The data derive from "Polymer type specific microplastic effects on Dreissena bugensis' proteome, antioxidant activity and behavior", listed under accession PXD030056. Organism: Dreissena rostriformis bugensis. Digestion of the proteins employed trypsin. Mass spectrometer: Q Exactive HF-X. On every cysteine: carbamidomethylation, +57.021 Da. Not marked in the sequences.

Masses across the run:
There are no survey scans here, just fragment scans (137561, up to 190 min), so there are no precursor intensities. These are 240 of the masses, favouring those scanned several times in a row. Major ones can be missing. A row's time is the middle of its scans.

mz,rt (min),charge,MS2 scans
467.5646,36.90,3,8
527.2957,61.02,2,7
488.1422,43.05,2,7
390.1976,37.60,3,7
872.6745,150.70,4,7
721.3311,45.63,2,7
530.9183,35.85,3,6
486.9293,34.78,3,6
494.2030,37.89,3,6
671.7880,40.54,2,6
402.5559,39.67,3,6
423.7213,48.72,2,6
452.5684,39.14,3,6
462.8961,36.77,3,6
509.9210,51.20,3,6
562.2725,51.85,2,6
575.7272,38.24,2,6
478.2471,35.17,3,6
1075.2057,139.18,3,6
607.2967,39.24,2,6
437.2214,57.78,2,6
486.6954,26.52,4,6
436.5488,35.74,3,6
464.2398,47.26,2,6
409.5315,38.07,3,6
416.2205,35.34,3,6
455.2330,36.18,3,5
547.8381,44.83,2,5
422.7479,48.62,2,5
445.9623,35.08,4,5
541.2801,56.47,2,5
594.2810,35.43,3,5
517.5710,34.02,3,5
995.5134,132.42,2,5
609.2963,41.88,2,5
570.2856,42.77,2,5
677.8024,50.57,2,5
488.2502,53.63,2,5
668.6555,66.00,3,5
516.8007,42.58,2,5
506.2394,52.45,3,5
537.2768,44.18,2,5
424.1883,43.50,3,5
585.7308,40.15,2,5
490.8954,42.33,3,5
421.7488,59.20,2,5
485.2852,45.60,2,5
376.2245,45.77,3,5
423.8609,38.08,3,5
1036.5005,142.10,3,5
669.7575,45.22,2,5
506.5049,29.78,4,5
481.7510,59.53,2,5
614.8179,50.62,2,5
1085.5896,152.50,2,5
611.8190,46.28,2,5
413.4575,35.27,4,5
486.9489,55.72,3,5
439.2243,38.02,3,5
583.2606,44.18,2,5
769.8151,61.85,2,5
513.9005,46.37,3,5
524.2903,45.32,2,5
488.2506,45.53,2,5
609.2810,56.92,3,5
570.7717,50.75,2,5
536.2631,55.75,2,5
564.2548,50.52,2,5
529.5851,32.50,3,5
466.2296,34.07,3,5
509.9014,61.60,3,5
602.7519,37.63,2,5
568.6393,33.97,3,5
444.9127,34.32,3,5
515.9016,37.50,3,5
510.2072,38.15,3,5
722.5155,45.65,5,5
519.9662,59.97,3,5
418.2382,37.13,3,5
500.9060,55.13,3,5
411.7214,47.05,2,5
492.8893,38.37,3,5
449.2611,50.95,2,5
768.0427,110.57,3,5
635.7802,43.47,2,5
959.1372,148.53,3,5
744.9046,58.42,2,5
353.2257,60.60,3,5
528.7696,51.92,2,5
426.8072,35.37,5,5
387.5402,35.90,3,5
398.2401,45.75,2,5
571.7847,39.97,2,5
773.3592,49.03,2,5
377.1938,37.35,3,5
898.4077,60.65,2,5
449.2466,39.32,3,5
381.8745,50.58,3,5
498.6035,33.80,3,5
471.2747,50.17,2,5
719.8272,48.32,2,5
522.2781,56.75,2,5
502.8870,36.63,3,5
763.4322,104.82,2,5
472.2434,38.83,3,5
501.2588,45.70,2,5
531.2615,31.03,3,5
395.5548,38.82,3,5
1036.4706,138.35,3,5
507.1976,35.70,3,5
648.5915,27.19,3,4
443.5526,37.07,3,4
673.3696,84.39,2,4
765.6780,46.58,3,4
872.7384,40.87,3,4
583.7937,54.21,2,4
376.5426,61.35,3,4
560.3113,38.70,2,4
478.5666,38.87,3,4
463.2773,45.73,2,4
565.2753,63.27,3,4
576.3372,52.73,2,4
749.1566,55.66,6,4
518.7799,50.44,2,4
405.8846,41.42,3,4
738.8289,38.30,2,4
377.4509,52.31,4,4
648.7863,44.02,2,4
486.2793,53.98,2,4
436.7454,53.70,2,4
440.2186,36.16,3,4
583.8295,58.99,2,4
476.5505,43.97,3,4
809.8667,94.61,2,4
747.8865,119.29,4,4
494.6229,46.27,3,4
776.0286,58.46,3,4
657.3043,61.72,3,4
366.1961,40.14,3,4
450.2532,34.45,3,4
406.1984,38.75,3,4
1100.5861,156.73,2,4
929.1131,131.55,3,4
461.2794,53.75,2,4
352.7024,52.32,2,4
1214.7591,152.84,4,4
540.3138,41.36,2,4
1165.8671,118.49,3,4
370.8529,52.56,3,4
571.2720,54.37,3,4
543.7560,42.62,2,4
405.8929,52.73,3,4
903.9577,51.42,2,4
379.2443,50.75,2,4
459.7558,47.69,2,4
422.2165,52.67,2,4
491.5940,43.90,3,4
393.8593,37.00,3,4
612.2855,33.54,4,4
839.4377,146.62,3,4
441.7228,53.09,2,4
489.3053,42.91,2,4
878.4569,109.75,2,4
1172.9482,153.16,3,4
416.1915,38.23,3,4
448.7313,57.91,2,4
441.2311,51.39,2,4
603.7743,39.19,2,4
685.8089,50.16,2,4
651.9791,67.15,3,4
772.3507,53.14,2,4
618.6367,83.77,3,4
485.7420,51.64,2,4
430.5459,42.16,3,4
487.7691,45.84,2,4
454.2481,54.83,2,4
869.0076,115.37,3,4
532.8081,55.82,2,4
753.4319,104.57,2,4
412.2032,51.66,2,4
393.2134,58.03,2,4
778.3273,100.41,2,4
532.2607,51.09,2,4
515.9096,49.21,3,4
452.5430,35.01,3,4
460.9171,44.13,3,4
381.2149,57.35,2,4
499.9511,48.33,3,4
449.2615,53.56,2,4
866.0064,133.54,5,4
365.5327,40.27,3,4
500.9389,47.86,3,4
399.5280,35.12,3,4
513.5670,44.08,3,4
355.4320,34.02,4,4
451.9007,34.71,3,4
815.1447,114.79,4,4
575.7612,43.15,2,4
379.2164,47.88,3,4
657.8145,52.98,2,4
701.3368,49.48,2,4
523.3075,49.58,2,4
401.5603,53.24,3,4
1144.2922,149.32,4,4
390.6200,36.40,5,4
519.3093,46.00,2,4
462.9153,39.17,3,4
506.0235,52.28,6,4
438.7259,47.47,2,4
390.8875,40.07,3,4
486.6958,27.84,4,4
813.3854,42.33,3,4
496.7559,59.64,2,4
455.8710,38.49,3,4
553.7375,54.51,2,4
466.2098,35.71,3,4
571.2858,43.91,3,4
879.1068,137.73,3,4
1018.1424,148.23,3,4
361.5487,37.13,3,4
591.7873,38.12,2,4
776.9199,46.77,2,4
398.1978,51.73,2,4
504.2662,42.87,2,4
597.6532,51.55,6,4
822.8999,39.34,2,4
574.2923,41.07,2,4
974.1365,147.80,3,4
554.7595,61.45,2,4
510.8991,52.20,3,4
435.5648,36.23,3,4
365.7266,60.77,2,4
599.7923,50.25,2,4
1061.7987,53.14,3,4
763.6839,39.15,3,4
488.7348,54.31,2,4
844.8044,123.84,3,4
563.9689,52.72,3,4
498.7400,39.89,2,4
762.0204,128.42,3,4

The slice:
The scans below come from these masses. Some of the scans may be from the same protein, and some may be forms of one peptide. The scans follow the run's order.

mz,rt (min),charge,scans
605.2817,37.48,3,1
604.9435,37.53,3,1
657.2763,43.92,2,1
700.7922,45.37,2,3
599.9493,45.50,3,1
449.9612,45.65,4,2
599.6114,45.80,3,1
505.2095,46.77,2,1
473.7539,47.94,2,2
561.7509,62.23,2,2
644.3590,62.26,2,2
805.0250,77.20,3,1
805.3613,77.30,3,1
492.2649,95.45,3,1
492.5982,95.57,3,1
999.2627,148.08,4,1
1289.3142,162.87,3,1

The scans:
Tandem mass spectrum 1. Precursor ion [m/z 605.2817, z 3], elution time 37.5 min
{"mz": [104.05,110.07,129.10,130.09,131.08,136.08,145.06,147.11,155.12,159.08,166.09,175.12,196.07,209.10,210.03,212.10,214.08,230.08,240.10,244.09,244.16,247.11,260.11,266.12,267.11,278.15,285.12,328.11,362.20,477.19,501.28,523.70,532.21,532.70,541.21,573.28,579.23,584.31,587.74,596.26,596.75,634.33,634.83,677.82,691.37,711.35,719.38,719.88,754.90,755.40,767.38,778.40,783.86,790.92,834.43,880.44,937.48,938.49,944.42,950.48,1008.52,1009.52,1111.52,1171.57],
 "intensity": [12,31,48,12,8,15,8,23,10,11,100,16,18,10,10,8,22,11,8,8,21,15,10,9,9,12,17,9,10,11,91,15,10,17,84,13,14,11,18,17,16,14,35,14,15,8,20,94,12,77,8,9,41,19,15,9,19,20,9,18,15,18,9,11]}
Peaks accounted for:
mz,ion
147.11,y1+
278.15,y2+
1111.52,y9+
677.82,y11++
783.86,y13++
247.11,b2+
129.10,y1-H2O+
130.09,y1-NH3+
104.05,imm. M
Peptide: VM[+15.9949]PDDKCEDKTSLMK selected as M+1
Confidence: 0.75
From: Papilin (DPMN_086694, A0A9D4KST2, Dreissena polymorpha), if the peptide is right

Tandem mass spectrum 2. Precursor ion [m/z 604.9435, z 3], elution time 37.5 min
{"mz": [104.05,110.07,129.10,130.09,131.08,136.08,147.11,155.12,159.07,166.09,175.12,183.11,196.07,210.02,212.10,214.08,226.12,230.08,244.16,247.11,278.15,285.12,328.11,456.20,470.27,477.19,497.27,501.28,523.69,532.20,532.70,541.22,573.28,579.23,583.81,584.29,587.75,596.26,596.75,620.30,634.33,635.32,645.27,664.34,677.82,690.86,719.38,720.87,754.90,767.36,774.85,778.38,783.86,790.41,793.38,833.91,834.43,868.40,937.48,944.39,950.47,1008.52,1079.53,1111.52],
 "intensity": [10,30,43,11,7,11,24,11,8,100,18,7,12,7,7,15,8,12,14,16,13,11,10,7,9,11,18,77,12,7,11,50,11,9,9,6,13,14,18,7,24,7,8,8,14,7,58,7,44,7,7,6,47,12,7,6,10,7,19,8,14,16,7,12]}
Peaks accounted for:
mz,ion
147.11,y1+
278.15,y2+
1111.52,y9+
620.30,y10++
677.82,y11++
783.86,y13++
247.11,b2+
129.10,y1-H2O+
130.09,y1-NH3+
774.85,y13-H2O++
183.11,b2-CH4SO+
104.05,imm. M
Peptide: VM[+15.9949]PDDKCEDKTSLMK
Confidence: 0.90
From: Papilin (DPMN_086694, A0A9D4KST2, Dreissena polymorpha)

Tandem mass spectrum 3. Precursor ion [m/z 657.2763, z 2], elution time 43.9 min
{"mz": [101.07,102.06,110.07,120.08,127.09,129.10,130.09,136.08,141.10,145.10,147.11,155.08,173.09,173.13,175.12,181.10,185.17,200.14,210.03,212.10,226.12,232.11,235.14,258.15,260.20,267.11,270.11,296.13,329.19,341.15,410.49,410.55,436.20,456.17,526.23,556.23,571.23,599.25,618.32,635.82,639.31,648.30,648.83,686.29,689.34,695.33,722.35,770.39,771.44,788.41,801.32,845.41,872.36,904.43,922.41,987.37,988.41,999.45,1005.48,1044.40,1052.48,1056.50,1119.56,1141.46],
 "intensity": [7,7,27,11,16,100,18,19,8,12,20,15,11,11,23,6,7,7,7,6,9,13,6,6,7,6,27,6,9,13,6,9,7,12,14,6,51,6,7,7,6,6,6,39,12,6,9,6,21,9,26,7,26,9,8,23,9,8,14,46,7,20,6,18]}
Peaks accounted for:
mz,ion
175.12,y1+
436.20,y3+
599.25,y4+
686.29,y5+
801.32,y6+
872.36,y7+
987.37,y8+
1044.40,y9+
1141.46,y10+
571.23,y10++
173.09,b2+
155.08,b2-H2O+
145.10,a2+
270.11,int(PGD)
341.15,int(PGDA)
456.17,int(PGDAD)
136.08,imm. Y
Peptide: ATPGDADSYTCR
Confidence: 0.99
From: Papilin (DPMN_086694, A0A9D4KST2, Dreissena polymorpha)

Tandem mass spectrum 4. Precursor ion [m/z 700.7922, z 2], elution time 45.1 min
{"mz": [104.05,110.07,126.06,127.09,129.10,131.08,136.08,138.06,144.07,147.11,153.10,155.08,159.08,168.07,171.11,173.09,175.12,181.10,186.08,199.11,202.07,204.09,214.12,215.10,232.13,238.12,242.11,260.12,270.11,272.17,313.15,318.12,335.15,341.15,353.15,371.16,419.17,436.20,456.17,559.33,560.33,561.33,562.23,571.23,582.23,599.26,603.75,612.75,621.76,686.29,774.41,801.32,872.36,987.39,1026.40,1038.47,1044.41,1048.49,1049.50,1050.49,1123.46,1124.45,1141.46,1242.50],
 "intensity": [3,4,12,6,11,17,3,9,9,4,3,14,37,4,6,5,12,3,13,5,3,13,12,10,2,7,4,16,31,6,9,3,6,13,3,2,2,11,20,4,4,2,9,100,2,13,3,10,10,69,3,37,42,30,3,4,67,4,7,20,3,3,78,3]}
Against scan 3, this peptide measures about 87.03 Da heavier. Shared peaks include that scan's y4+, y5+, y6+, y7+, y8+, y9+, y10+ and y10++. Shifted by that mass: that scan's b2+ to 260.12 (b3+ here).
Peaks accounted for:
mz,ion
175.12,y1+
335.15,y2+
436.20,y3+
599.26,y4+
686.29,y5+
801.32,y6+
872.36,y7+
987.39,y8+
1044.41,y9+
1141.46,y10+
571.23,y10++
1242.50,y11+
621.76,y11++
159.08,b2+
260.12,b3+
318.12,y2-NH3+
419.17,y3-NH3+
582.23,y4-NH3+
1026.40,y9-H2O+
1123.46,y10-H2O+
562.23,y10-H2O++
612.75,y11-H2O++
242.11,b3-H2O+
131.08,a2+
232.13,a3+
127.09,int(PG-CO)
155.08,int(PG)
171.11,int(TP-CO)
173.09,int(AT)
181.10,int(TP-H2O)
199.11,int(TP)
270.11,int(PGD)
341.15,int(PGDA)
371.16,int(TPGD)
456.17,int(PGDAD)
136.08,imm. Y
Peptide: SATPGDADSYTCR
Confidence: 0.99
From: Papilin (DPMN_086694, A0A9D4KST2, Dreissena polymorpha)

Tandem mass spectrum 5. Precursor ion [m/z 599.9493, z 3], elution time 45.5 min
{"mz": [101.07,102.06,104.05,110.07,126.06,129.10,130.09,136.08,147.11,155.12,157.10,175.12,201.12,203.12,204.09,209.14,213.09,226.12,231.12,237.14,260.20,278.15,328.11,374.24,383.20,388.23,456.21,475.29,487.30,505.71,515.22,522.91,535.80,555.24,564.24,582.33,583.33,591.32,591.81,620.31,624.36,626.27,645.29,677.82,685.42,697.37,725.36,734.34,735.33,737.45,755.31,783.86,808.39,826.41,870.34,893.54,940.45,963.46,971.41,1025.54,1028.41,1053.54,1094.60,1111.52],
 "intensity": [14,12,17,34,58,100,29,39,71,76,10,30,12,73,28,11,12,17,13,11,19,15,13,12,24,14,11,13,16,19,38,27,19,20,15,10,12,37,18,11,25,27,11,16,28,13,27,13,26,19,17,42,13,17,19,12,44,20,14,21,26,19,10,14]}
Peaks accounted for:
mz,ion
147.11,y1+
278.15,y2+
1111.52,y9+
620.31,y10++
677.82,y11++
735.33,y12++
783.86,y13++
522.91,y13+++
231.12,b2+
129.10,y1-H2O+
130.09,y1-NH3+
203.12,a2+
328.11,int(PDD)
456.21,int(PDDK)
102.06,imm. E
104.05,imm. M
Peptide: VMPDDKCEDKTSLMK selected as M+1
Confidence: 0.99
From: Papilin (DPMN_086694, A0A9D4KST2, Dreissena polymorpha)

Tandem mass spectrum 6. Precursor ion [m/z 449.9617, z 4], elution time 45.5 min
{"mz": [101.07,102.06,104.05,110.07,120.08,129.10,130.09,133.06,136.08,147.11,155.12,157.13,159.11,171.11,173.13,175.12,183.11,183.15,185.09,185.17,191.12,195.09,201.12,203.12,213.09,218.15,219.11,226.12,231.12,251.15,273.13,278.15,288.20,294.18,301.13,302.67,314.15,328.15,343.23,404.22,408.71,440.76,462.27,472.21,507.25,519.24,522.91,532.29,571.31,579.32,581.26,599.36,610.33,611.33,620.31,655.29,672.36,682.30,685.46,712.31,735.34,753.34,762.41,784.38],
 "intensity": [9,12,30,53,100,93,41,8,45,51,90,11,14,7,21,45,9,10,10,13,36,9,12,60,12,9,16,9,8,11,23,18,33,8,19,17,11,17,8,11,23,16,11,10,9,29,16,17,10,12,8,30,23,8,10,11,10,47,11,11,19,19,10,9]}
Against scan 2, this peptide measures about 15.99 Da lighter. Shared peaks include scan 2's y1+, y2+ and y10++. Moved by the same mass: scan 2's b2+ to 231.12.
Peaks accounted for:
mz,ion
147.11,y1+
278.15,y2+
579.32,y5+
620.31,y10++
735.34,y12++
522.91,y13+++
231.12,b2+
129.10,y1-H2O+
130.09,y1-NH3+
203.12,a2+
102.06,imm. E
104.05,imm. M
Peptide: VMPDDKCEDKTSLMK
Confidence: 0.90
From: Papilin (DPMN_086694, A0A9D4KST2, Dreissena polymorpha)

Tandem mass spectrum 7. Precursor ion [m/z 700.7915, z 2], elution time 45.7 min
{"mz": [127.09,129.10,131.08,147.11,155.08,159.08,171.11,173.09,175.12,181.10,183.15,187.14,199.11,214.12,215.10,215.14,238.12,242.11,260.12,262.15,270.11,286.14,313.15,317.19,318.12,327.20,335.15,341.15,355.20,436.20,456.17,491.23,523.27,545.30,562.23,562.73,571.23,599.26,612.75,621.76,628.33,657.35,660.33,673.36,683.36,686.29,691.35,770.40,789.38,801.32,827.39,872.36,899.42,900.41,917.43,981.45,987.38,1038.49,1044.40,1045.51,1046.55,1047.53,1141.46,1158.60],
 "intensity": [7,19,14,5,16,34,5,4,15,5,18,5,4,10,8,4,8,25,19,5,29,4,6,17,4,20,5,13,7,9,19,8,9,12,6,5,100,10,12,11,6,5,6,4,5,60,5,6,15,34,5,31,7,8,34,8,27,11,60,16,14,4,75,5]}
The same precursor as scan 4. Shared peaks include scan 4's y5+, y6+, y7+, y8+, y9+, y10+, y10++ and y11++.
Peaks accounted for:
mz,ion
175.12,y1+
335.15,y2+
436.20,y3+
599.26,y4+
686.29,y5+
801.32,y6+
872.36,y7+
987.38,y8+
1044.40,y9+
1141.46,y10+
571.23,y10++
621.76,y11++
159.08,b2+
260.12,b3+
318.12,y2-NH3+
562.23,y10-H2O++
612.75,y11-H2O++
242.11,b3-H2O+
131.08,a2+
127.09,int(PG-CO)
155.08,int(PG)
171.11,int(TP-CO)
173.09,int(AT)
181.10,int(TP-H2O)
199.11,int(TP)
270.11,int(PGD)
341.15,int(PGDA)
456.17,int(PGDAD)
Peptide: SATPGDADSYTCR
Confidence: 0.99
From: Papilin (DPMN_086694, A0A9D4KST2, Dreissena polymorpha)

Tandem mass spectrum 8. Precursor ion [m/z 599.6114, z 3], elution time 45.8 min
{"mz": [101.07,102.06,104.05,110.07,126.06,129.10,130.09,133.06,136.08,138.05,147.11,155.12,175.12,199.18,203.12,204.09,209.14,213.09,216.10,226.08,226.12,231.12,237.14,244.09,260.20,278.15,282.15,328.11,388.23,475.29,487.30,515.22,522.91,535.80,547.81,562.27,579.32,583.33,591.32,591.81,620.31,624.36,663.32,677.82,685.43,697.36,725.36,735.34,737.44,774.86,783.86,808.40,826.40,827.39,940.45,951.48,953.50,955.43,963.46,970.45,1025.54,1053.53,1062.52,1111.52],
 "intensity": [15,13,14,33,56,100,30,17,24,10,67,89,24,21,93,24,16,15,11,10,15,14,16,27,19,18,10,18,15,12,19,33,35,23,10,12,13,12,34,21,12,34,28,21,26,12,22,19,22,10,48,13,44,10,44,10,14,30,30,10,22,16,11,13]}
Same neutral mass as scan 6, in a different charge state and at about the same time. Shared peaks include that scan's b2+, y1+, y2+, y5+, y10++, y12++ and y13+++.
Peaks accounted for:
mz,ion
147.11,y1+
278.15,y2+
579.32,y5+
951.48,y8+
1111.52,y9+
620.31,y10++
677.82,y11++
735.34,y12++
783.86,y13++
522.91,y13+++
231.12,b2+
129.10,y1-H2O+
130.09,y1-NH3+
774.86,y13-H2O++
203.12,a2+
328.11,int(PDD)
102.06,imm. E
104.05,imm. M
Peptide: VMPDDKCEDKTSLMK
Confidence: 0.99
From: Papilin (DPMN_086694, A0A9D4KST2, Dreissena polymorpha)
Probable co-eluting peptide: ENRDPITNLK/2 at m/z 600.32, with b2+ 244.09, y2+ 260.20, y4+ 475.29, b4+ 515.22, y6+ 685.43, b6+ 725.36, b8+ 940.45, b9+ 1053.53

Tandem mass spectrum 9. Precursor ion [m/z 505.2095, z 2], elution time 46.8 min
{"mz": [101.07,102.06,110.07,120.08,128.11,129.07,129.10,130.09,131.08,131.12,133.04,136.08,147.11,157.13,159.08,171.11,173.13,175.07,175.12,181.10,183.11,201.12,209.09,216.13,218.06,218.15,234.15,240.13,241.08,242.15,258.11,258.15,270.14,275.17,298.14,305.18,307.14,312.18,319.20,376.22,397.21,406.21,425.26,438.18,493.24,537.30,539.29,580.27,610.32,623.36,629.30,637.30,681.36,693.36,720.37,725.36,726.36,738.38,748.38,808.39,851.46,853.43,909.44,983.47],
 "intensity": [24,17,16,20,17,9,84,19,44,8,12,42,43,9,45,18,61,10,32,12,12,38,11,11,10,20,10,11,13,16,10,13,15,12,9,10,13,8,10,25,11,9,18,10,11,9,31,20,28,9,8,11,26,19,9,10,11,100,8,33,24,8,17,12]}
Peaks accounted for:
mz,ion
147.11,y1+
234.15,y2+
397.21,y3+
629.30,y5+
218.06,b2+
129.10,y1-H2O+
130.09,y1-NH3+
216.13,y2-H2O+
133.04,a1+
136.08,imm. Y
Peptide: CGYTMYSK
Confidence: 0.75
From: Papilin (DPMN_086694, A0A9D4KST2, Dreissena polymorpha), if the peptide is right

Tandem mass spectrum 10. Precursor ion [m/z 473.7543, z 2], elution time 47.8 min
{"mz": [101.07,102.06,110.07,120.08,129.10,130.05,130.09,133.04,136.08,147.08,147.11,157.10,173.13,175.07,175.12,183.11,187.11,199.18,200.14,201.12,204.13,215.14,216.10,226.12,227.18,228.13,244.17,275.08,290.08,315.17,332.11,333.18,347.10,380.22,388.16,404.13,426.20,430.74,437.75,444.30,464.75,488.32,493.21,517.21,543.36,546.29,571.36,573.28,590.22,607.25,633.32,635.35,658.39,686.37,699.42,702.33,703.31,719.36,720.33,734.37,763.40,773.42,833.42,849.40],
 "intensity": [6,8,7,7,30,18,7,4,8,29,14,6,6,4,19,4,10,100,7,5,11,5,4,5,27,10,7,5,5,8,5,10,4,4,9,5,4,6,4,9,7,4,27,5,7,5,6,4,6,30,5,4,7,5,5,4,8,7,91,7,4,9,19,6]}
Peaks accounted for:
mz,ion
147.11,y1+
204.13,y2+
333.18,y3+
493.21,y4+
607.25,y5+
720.33,y6+
833.42,y7+
227.18,b2+
129.10,y1-H2O+
130.09,y1-NH3+
187.11,y2-NH3+
315.17,y3-H2O+
702.33,y6-H2O+
703.31,y6-NH3+
199.18,a2+
464.75,precursor-H2O++
200.14,int(LN-CO)
228.13,int(LN)
275.08,int(NC)
290.08,int(CE)
347.10,int(CEG)
388.16,int(LNC)
404.13,int(NCE)
517.21,int(LNCE)
102.06,imm. E
133.04,imm. C(cam)
Peptide: ILLNCEGK
Confidence: 0.99
From: Papilin (DPMN_086694, A0A9D4KST2, Dreissena polymorpha)

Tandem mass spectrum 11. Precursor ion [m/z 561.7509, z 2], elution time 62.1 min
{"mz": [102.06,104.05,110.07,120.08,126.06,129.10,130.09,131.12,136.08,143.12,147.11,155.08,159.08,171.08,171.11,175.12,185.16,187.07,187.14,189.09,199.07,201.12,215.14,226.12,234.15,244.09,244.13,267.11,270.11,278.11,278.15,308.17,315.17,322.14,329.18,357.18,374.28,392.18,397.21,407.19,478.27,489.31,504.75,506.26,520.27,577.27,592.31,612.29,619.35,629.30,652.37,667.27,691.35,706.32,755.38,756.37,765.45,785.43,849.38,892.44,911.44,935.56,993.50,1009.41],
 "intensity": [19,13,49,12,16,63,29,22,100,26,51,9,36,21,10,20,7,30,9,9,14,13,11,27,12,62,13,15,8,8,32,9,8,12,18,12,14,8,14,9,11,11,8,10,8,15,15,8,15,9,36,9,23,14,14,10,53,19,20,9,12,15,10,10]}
Peaks accounted for:
mz,ion
147.11,y1+
234.15,y2+
397.21,y3+
629.30,y5+
849.38,y7+
1009.41,y8+
129.10,y1-H2O+
130.09,y1-NH3+
322.14,int(GYT)
104.05,imm. M
136.08,imm. Y
Peptide: LCGYTMYSK
Confidence: 0.99
From: Papilin (DPMN_086694, A0A9D4KST2, Dreissena polymorpha)

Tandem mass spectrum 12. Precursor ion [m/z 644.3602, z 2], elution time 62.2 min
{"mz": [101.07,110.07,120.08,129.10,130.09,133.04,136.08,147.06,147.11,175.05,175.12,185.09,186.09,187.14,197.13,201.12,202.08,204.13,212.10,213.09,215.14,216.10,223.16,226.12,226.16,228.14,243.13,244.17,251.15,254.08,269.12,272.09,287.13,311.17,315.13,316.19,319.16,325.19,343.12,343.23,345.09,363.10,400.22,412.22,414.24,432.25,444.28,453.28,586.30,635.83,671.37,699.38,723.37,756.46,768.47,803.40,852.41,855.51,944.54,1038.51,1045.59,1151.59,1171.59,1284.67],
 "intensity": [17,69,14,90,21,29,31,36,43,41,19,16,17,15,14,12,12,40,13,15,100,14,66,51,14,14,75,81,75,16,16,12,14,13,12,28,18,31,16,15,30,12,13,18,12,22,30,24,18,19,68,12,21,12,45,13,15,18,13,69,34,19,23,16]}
Peaks accounted for:
mz,ion
147.11,y1+
244.17,y2+
343.23,y3+
756.46,y7+
944.54,y9+
1045.59,y10+
243.13,b2+
129.10,y1-H2O+
130.09,y1-NH3+
226.16,y2-H2O+
215.14,a2+
316.19,a3+
414.24,int(SVQV)
101.07,imm. Q
Peptide: IETSTSVQVVPK
Confidence: 0.99
From: Papilin (DPMN_086694, A0A9D4KST2, Dreissena polymorpha)
Probable co-eluting peptide: HLSVEYGALGDK/2 at m/z 644.83, with b2+ 251.15, y3+ 319.16, y4+ 432.25, y7+ 723.37, y8+ 852.41, y10+ 1038.51

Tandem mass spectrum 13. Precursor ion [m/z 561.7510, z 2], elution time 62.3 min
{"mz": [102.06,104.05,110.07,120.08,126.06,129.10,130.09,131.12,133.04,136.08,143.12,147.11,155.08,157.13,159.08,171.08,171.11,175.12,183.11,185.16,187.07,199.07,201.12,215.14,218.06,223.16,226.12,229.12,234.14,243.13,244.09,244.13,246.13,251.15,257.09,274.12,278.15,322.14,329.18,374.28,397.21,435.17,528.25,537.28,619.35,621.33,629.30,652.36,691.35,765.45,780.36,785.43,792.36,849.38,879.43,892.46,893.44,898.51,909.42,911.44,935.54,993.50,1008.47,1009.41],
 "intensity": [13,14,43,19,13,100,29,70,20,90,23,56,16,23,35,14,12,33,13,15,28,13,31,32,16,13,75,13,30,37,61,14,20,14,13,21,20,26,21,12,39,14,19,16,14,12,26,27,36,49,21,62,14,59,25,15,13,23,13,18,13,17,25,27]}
The same precursor as scan 11 and at about the same time. Recurring here: scan 11's y1+, y2+, y3+, y5+, y7+ and y8+.
Peaks accounted for:
mz,ion
147.11,y1+
234.14,y2+
397.21,y3+
528.25,y4+
629.30,y5+
792.36,y6+
849.38,y7+
1009.41,y8+
274.12,b2+
129.10,y1-H2O+
130.09,y1-NH3+
246.13,a2+
322.14,int(GYT)
104.05,imm. M
133.04,imm. C(cam)
136.08,imm. Y
Peptide: LCGYTMYSK
Confidence: 0.99
From: Papilin (DPMN_086694, A0A9D4KST2, Dreissena polymorpha)

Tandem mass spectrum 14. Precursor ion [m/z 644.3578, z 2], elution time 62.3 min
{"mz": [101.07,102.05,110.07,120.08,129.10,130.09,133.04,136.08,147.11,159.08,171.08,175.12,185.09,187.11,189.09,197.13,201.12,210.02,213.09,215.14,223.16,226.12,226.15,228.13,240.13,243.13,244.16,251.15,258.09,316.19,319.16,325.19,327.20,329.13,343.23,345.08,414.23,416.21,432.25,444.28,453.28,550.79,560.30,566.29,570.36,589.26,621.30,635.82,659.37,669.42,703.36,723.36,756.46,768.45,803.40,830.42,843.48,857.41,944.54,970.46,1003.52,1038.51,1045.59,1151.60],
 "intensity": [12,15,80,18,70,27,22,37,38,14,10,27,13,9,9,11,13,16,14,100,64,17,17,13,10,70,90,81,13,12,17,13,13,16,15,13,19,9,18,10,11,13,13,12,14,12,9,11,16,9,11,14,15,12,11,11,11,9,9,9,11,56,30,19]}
The same precursor as scan 12 and at about the same time. Recurring here: scan 12's b2+, y1+, y2+, y3+, y7+, y9+ and y10+.
Peaks accounted for:
mz,ion
147.11,y1+
244.16,y2+
343.23,y3+
570.36,y5+
669.42,y6+
756.46,y7+
944.54,y9+
1045.59,y10+
243.13,b2+
129.10,y1-H2O+
130.09,y1-NH3+
226.15,y2-H2O+
215.14,a2+
316.19,a3+
327.20,int(VQV)
414.23,int(SVQV)
416.21,int(TSVQ)
101.07,imm. Q
102.05,imm. E
Peptide: IETSTSVQVVPK
Confidence: 0.99
From: Papilin (DPMN_086694, A0A9D4KST2, Dreissena polymorpha)
Probable co-eluting peptide: HLSVEYGALGDK/2 at m/z 644.83, with b2+ 251.15, y3+ 319.16, y6+ 560.30, b5+ 566.29, y7+ 723.36, y10+ 1038.51, y11+ 1151.60

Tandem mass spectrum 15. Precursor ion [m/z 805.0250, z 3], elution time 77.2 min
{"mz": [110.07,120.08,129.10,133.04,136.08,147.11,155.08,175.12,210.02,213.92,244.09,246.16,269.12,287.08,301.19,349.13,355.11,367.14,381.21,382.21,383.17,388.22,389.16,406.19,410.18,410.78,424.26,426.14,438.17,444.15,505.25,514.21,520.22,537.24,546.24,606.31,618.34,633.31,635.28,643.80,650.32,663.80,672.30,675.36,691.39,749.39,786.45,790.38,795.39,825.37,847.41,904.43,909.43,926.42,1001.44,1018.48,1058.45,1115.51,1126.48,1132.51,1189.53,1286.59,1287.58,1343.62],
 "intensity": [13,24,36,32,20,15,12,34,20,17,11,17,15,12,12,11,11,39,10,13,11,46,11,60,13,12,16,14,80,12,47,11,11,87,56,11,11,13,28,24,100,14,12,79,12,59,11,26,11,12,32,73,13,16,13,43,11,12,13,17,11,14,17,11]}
Peaks accounted for:
mz,ion
175.12,y1+
246.16,y2+
406.19,y3+
505.25,y4+
618.34,y5+
675.36,y6+
790.38,y7+
847.41,y8+
904.43,y9+
1018.48,y10+
1132.51,y11+
1189.53,y12+
1286.59,y13+
643.80,y13++
1343.62,y14+
672.30,y14++
367.14,b3+
438.17,b4+
537.24,b5+
269.12,b5++
650.32,b6+
749.39,b7+
909.43,b8+
1126.48,b10+
389.16,y3-NH3+
1001.44,y10-NH3+
635.28,y13-NH3++
663.80,y14-NH3++
349.13,b3-H2O+
520.22,b5-NH3+
410.18,a4+
155.08,int(GP)
383.17,int(PGNN)
110.07,imm. H
133.04,imm. C(cam)
1287.58,y13+ iso1
Peptide: DNHAVLVCCGPGNNGGDGLVCAR selected as M+1
Confidence: 0.99
From: NAD(P)H-hydrate epimerase (DPMN_032127, A0A9D4M166, Dreissena polymorpha)

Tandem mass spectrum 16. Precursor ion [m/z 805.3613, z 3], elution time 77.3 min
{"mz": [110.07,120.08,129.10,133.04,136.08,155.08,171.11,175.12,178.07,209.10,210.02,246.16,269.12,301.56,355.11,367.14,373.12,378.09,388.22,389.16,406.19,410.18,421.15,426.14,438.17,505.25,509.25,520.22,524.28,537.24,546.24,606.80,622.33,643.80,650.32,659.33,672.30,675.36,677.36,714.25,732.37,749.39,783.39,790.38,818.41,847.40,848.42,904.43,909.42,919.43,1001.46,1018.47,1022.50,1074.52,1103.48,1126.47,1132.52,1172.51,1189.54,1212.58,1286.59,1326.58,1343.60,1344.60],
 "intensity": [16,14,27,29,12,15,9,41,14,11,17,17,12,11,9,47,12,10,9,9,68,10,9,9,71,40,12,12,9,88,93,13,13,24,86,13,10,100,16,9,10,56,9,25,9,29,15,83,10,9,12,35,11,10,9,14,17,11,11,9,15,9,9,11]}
Peaks accounted for:
mz,ion
175.12,y1+
246.16,y2+
406.19,y3+
505.25,y4+
675.36,y6+
790.38,y7+
847.40,y8+
904.43,y9+
1018.47,y10+
1132.52,y11+
1189.54,y12+
1286.59,y13+
643.80,y13++
1343.60,y14+
367.14,b3+
438.17,b4+
537.24,b5+
269.12,b5++
650.32,b6+
749.39,b7+
909.42,b8+
1126.47,b10+
389.16,y3-NH3+
1001.46,y10-NH3+
1172.51,y12-NH3+
1326.58,y14-NH3+
421.15,b4-NH3+
520.22,b5-NH3+
732.37,b7-NH3+
410.18,a4+
509.25,a5+
622.33,a6+
155.08,int(GP)
171.11,int(AV)
209.10,int(HA)
378.09,int(CCG)
110.07,imm. H
133.04,imm. C(cam)
1344.60,y14+ iso1
Peptide: DNHAVLVCCGPGNNGGDGLVCAR selected as M+2
Confidence: 0.98
From: NAD(P)H-hydrate epimerase (DPMN_032127, A0A9D4M166, Dreissena polymorpha)

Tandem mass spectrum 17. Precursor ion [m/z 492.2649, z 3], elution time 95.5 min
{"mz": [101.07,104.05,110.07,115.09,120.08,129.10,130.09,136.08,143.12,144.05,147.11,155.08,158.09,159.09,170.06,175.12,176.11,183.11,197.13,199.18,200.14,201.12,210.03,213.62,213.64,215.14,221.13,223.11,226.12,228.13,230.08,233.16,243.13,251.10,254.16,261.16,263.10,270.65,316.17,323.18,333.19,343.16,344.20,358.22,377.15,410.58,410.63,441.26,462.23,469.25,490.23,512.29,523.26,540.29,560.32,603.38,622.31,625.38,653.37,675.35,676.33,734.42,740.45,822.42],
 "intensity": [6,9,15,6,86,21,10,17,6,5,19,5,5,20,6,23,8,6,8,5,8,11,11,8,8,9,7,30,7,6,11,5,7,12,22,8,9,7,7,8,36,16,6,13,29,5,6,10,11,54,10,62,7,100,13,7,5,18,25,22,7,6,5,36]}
Peaks accounted for:
mz,ion
147.11,y1+
333.19,y2+
560.32,y4+
675.35,y5+
822.42,y6+
254.16,b2+
469.25,b4+
540.29,b5+
270.65,b5++
653.37,b6+
129.10,y1-H2O+
130.09,y1-NH3+
316.17,y2-NH3+
323.18,b3-H2O+
226.12,b4-H2O++
523.26,b5-NH3+
441.26,a4+
512.29,a5+
625.38,a6+
200.14,int(NL-CO)
228.13,int(NL)
230.08,int(DN)
233.16,int(LF-CO)
261.16,int(LF)
263.10,int(FD)
343.16,int(DNL)
377.15,int(FDN)
490.23,int(LFDN)
101.07,imm. Q
120.08,imm. F
159.09,imm. W
Peptide: RPSQALFDNLWK
Confidence: 0.99
From: NAD(P)H-hydrate epimerase (DPMN_032127, A0A9D4M166, Dreissena polymorpha)

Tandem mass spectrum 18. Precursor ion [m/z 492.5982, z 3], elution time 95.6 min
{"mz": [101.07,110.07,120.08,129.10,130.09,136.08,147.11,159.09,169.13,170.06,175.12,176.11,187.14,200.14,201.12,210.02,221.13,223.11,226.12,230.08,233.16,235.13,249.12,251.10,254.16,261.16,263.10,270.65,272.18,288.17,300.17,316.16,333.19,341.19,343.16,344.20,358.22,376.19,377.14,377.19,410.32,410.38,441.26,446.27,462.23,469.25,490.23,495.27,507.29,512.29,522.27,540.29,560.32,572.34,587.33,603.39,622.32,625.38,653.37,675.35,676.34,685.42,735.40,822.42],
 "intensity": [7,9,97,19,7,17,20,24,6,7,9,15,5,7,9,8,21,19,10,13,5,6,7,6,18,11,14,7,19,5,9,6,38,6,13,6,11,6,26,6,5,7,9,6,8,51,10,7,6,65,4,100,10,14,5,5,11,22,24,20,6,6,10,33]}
Peaks accounted for:
mz,ion
147.11,y1+
333.19,y2+
446.27,y3+
560.32,y4+
675.35,y5+
822.42,y6+
254.16,b2+
341.19,b3+
469.25,b4+
235.13,b4++
540.29,b5+
270.65,b5++
653.37,b6+
129.10,y1-H2O+
130.09,y1-NH3+
316.16,y2-NH3+
226.12,b4-H2O++
441.26,a4+
512.29,a5+
625.38,a6+
230.08,int(DN)
263.10,int(FD)
272.18,int(LW-CO)
300.17,int(LW)
343.16,int(DNL)
376.19,int(LFD)
377.14,int(FDN)
490.23,int(LFDN)
101.07,imm. Q
120.08,imm. F
159.09,imm. W
Peptide: RPSQALFDNLWK selected as M+1
Confidence: 0.99
From: NAD(P)H-hydrate epimerase (DPMN_032127, A0A9D4M166, Dreissena polymorpha)

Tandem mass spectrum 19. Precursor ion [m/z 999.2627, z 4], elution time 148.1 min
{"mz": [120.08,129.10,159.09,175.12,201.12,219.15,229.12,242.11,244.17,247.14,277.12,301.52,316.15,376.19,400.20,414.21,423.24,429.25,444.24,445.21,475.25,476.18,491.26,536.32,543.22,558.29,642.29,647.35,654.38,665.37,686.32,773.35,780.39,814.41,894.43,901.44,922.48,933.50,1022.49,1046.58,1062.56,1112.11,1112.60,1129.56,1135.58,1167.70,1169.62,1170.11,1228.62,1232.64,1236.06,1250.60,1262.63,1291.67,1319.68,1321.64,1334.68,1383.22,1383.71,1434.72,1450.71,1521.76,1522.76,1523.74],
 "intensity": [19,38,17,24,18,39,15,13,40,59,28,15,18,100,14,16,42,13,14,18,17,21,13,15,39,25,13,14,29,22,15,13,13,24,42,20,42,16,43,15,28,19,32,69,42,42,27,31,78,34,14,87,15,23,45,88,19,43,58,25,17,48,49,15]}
Peaks accounted for:
mz,ion
244.17,y2+
1167.70,y11+
1062.56,y20++
1112.11,y21++
1169.62,y22++
1262.63,y23++
1334.68,y25++
1383.22,y26++
922.48,y26+++
444.24,b4+
654.38,b6+
814.41,b7+
901.44,b8+
1129.56,b10+
1228.62,b11+
129.10,y1-H2O+
242.11,int(PSG)
316.15,int(VES)
476.18,int(CSID)
543.22,int(PSGWD)
642.29,int(PSGWDV)
686.32,int(PICSID)
159.09,imm. W
Peptide: KVESPICSIDVPSGWDVENGDENGLKPDLLISLTAPK selected as M+1
Confidence: 0.80
From: NAD(P)H-hydrate epimerase (DPMN_032127, A0A9D4M166, Dreissena polymorpha), if the peptide is right

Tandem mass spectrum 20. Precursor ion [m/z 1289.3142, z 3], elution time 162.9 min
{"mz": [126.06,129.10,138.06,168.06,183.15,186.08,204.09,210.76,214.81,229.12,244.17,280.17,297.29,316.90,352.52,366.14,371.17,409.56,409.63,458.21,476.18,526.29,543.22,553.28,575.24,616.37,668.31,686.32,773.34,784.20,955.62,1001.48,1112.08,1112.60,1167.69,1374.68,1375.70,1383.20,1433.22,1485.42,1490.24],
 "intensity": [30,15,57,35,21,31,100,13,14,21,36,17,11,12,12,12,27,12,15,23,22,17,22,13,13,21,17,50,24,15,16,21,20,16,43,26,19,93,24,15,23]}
Peaks accounted for:
mz,ion
244.17,y2+
616.37,y6+
955.62,y9+
1167.69,y11+
1112.08,y21++
1383.20,y26++
1490.24,y28++
229.12,b2+
526.29,b5+
686.32,b6+
773.34,b7+
1001.48,b9+
129.10,y1-H2O+
1374.68,y26-NH3++
668.31,b6-H2O+
371.17,int(PIC)
458.21,int(SPIC)
476.18,int(CSID)
543.22,int(PSGWD)
Peptide: VESPICSIDVPSGWDVENGDENGLKPDLLISLTAPK selected as M+1
Confidence: 0.90
From: NAD(P)H-hydrate epimerase (DPMN_032127, A0A9D4M166, Dreissena polymorpha)

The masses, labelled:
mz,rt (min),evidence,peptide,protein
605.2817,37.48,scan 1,VM[+15.9949]PDDKCEDKTSLMK selected as M+1 (uncertain),"Papilin (A0A9D4KST2), if the peptide is right"
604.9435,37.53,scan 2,VM[+15.9949]PDDKCEDKTSLMK,Papilin (A0A9D4KST2)
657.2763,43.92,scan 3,ATPGDADSYTCR,Papilin (A0A9D4KST2)
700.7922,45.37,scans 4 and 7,SATPGDADSYTCR,Papilin (A0A9D4KST2)
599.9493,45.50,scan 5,VMPDDKCEDKTSLMK selected as M+1,Papilin (A0A9D4KST2)
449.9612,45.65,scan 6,VMPDDKCEDKTSLMK,Papilin (A0A9D4KST2)
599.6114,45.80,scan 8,VMPDDKCEDKTSLMK,Papilin (A0A9D4KST2)
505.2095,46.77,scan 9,CGYTMYSK (uncertain),"Papilin (A0A9D4KST2), if the peptide is right"
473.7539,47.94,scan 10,ILLNCEGK,Papilin (A0A9D4KST2)
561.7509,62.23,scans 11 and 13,LCGYTMYSK,Papilin (A0A9D4KST2)
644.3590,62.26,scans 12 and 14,IETSTSVQVVPK,Papilin (A0A9D4KST2)
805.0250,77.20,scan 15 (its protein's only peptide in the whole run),DNHAVLVCCGPGNNGGDGLVCAR selected as M+1,NAD(P)H-hydrate epimerase (A0A9D4M166) (rests on one peptide)
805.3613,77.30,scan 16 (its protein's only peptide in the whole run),DNHAVLVCCGPGNNGGDGLVCAR selected as M+2,NAD(P)H-hydrate epimerase (A0A9D4M166) (rests on one peptide)
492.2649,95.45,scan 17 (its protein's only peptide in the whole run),RPSQALFDNLWK,NAD(P)H-hydrate epimerase (A0A9D4M166) (rests on one peptide)
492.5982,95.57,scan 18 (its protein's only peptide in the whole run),RPSQALFDNLWK selected as M+1,NAD(P)H-hydrate epimerase (A0A9D4M166) (rests on one peptide)
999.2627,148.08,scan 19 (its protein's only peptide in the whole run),KVESPICSIDVPSGWDVENGDENGLKPDLLISLTAPK selected as M+1 (uncertain),"NAD(P)H-hydrate epimerase (A0A9D4M166), if the peptide is right (rests on one peptide)"
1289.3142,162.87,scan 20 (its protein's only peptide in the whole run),VESPICSIDVPSGWDVENGDENGLKPDLLISLTAPK selected as M+1,NAD(P)H-hydrate epimerase (A0A9D4M166) (rests on one peptide)

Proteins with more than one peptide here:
- Scans 2, 3, 4, 5, 6, 7, 8, 10, 11, 12, 13 and 14: 6 peptides of Papilin (DPMN_086694, A0A9D4KST2, Dreissena polymorpha). These scans cover residues 49-61, 99-106, 160-186 and 195-203 of its 216 residues. Scans 1 and 9 may belong here too.
- Scans 15, 16, 17, 18 and 20: 3 peptides of NAD(P)H-hydrate epimerase (DPMN_032127, A0A9D4M166, Dreissena polymorpha). These scans cover residues 46-68, 84-95 and 149-184 of its 232 residues. Scan 19 may belong here too.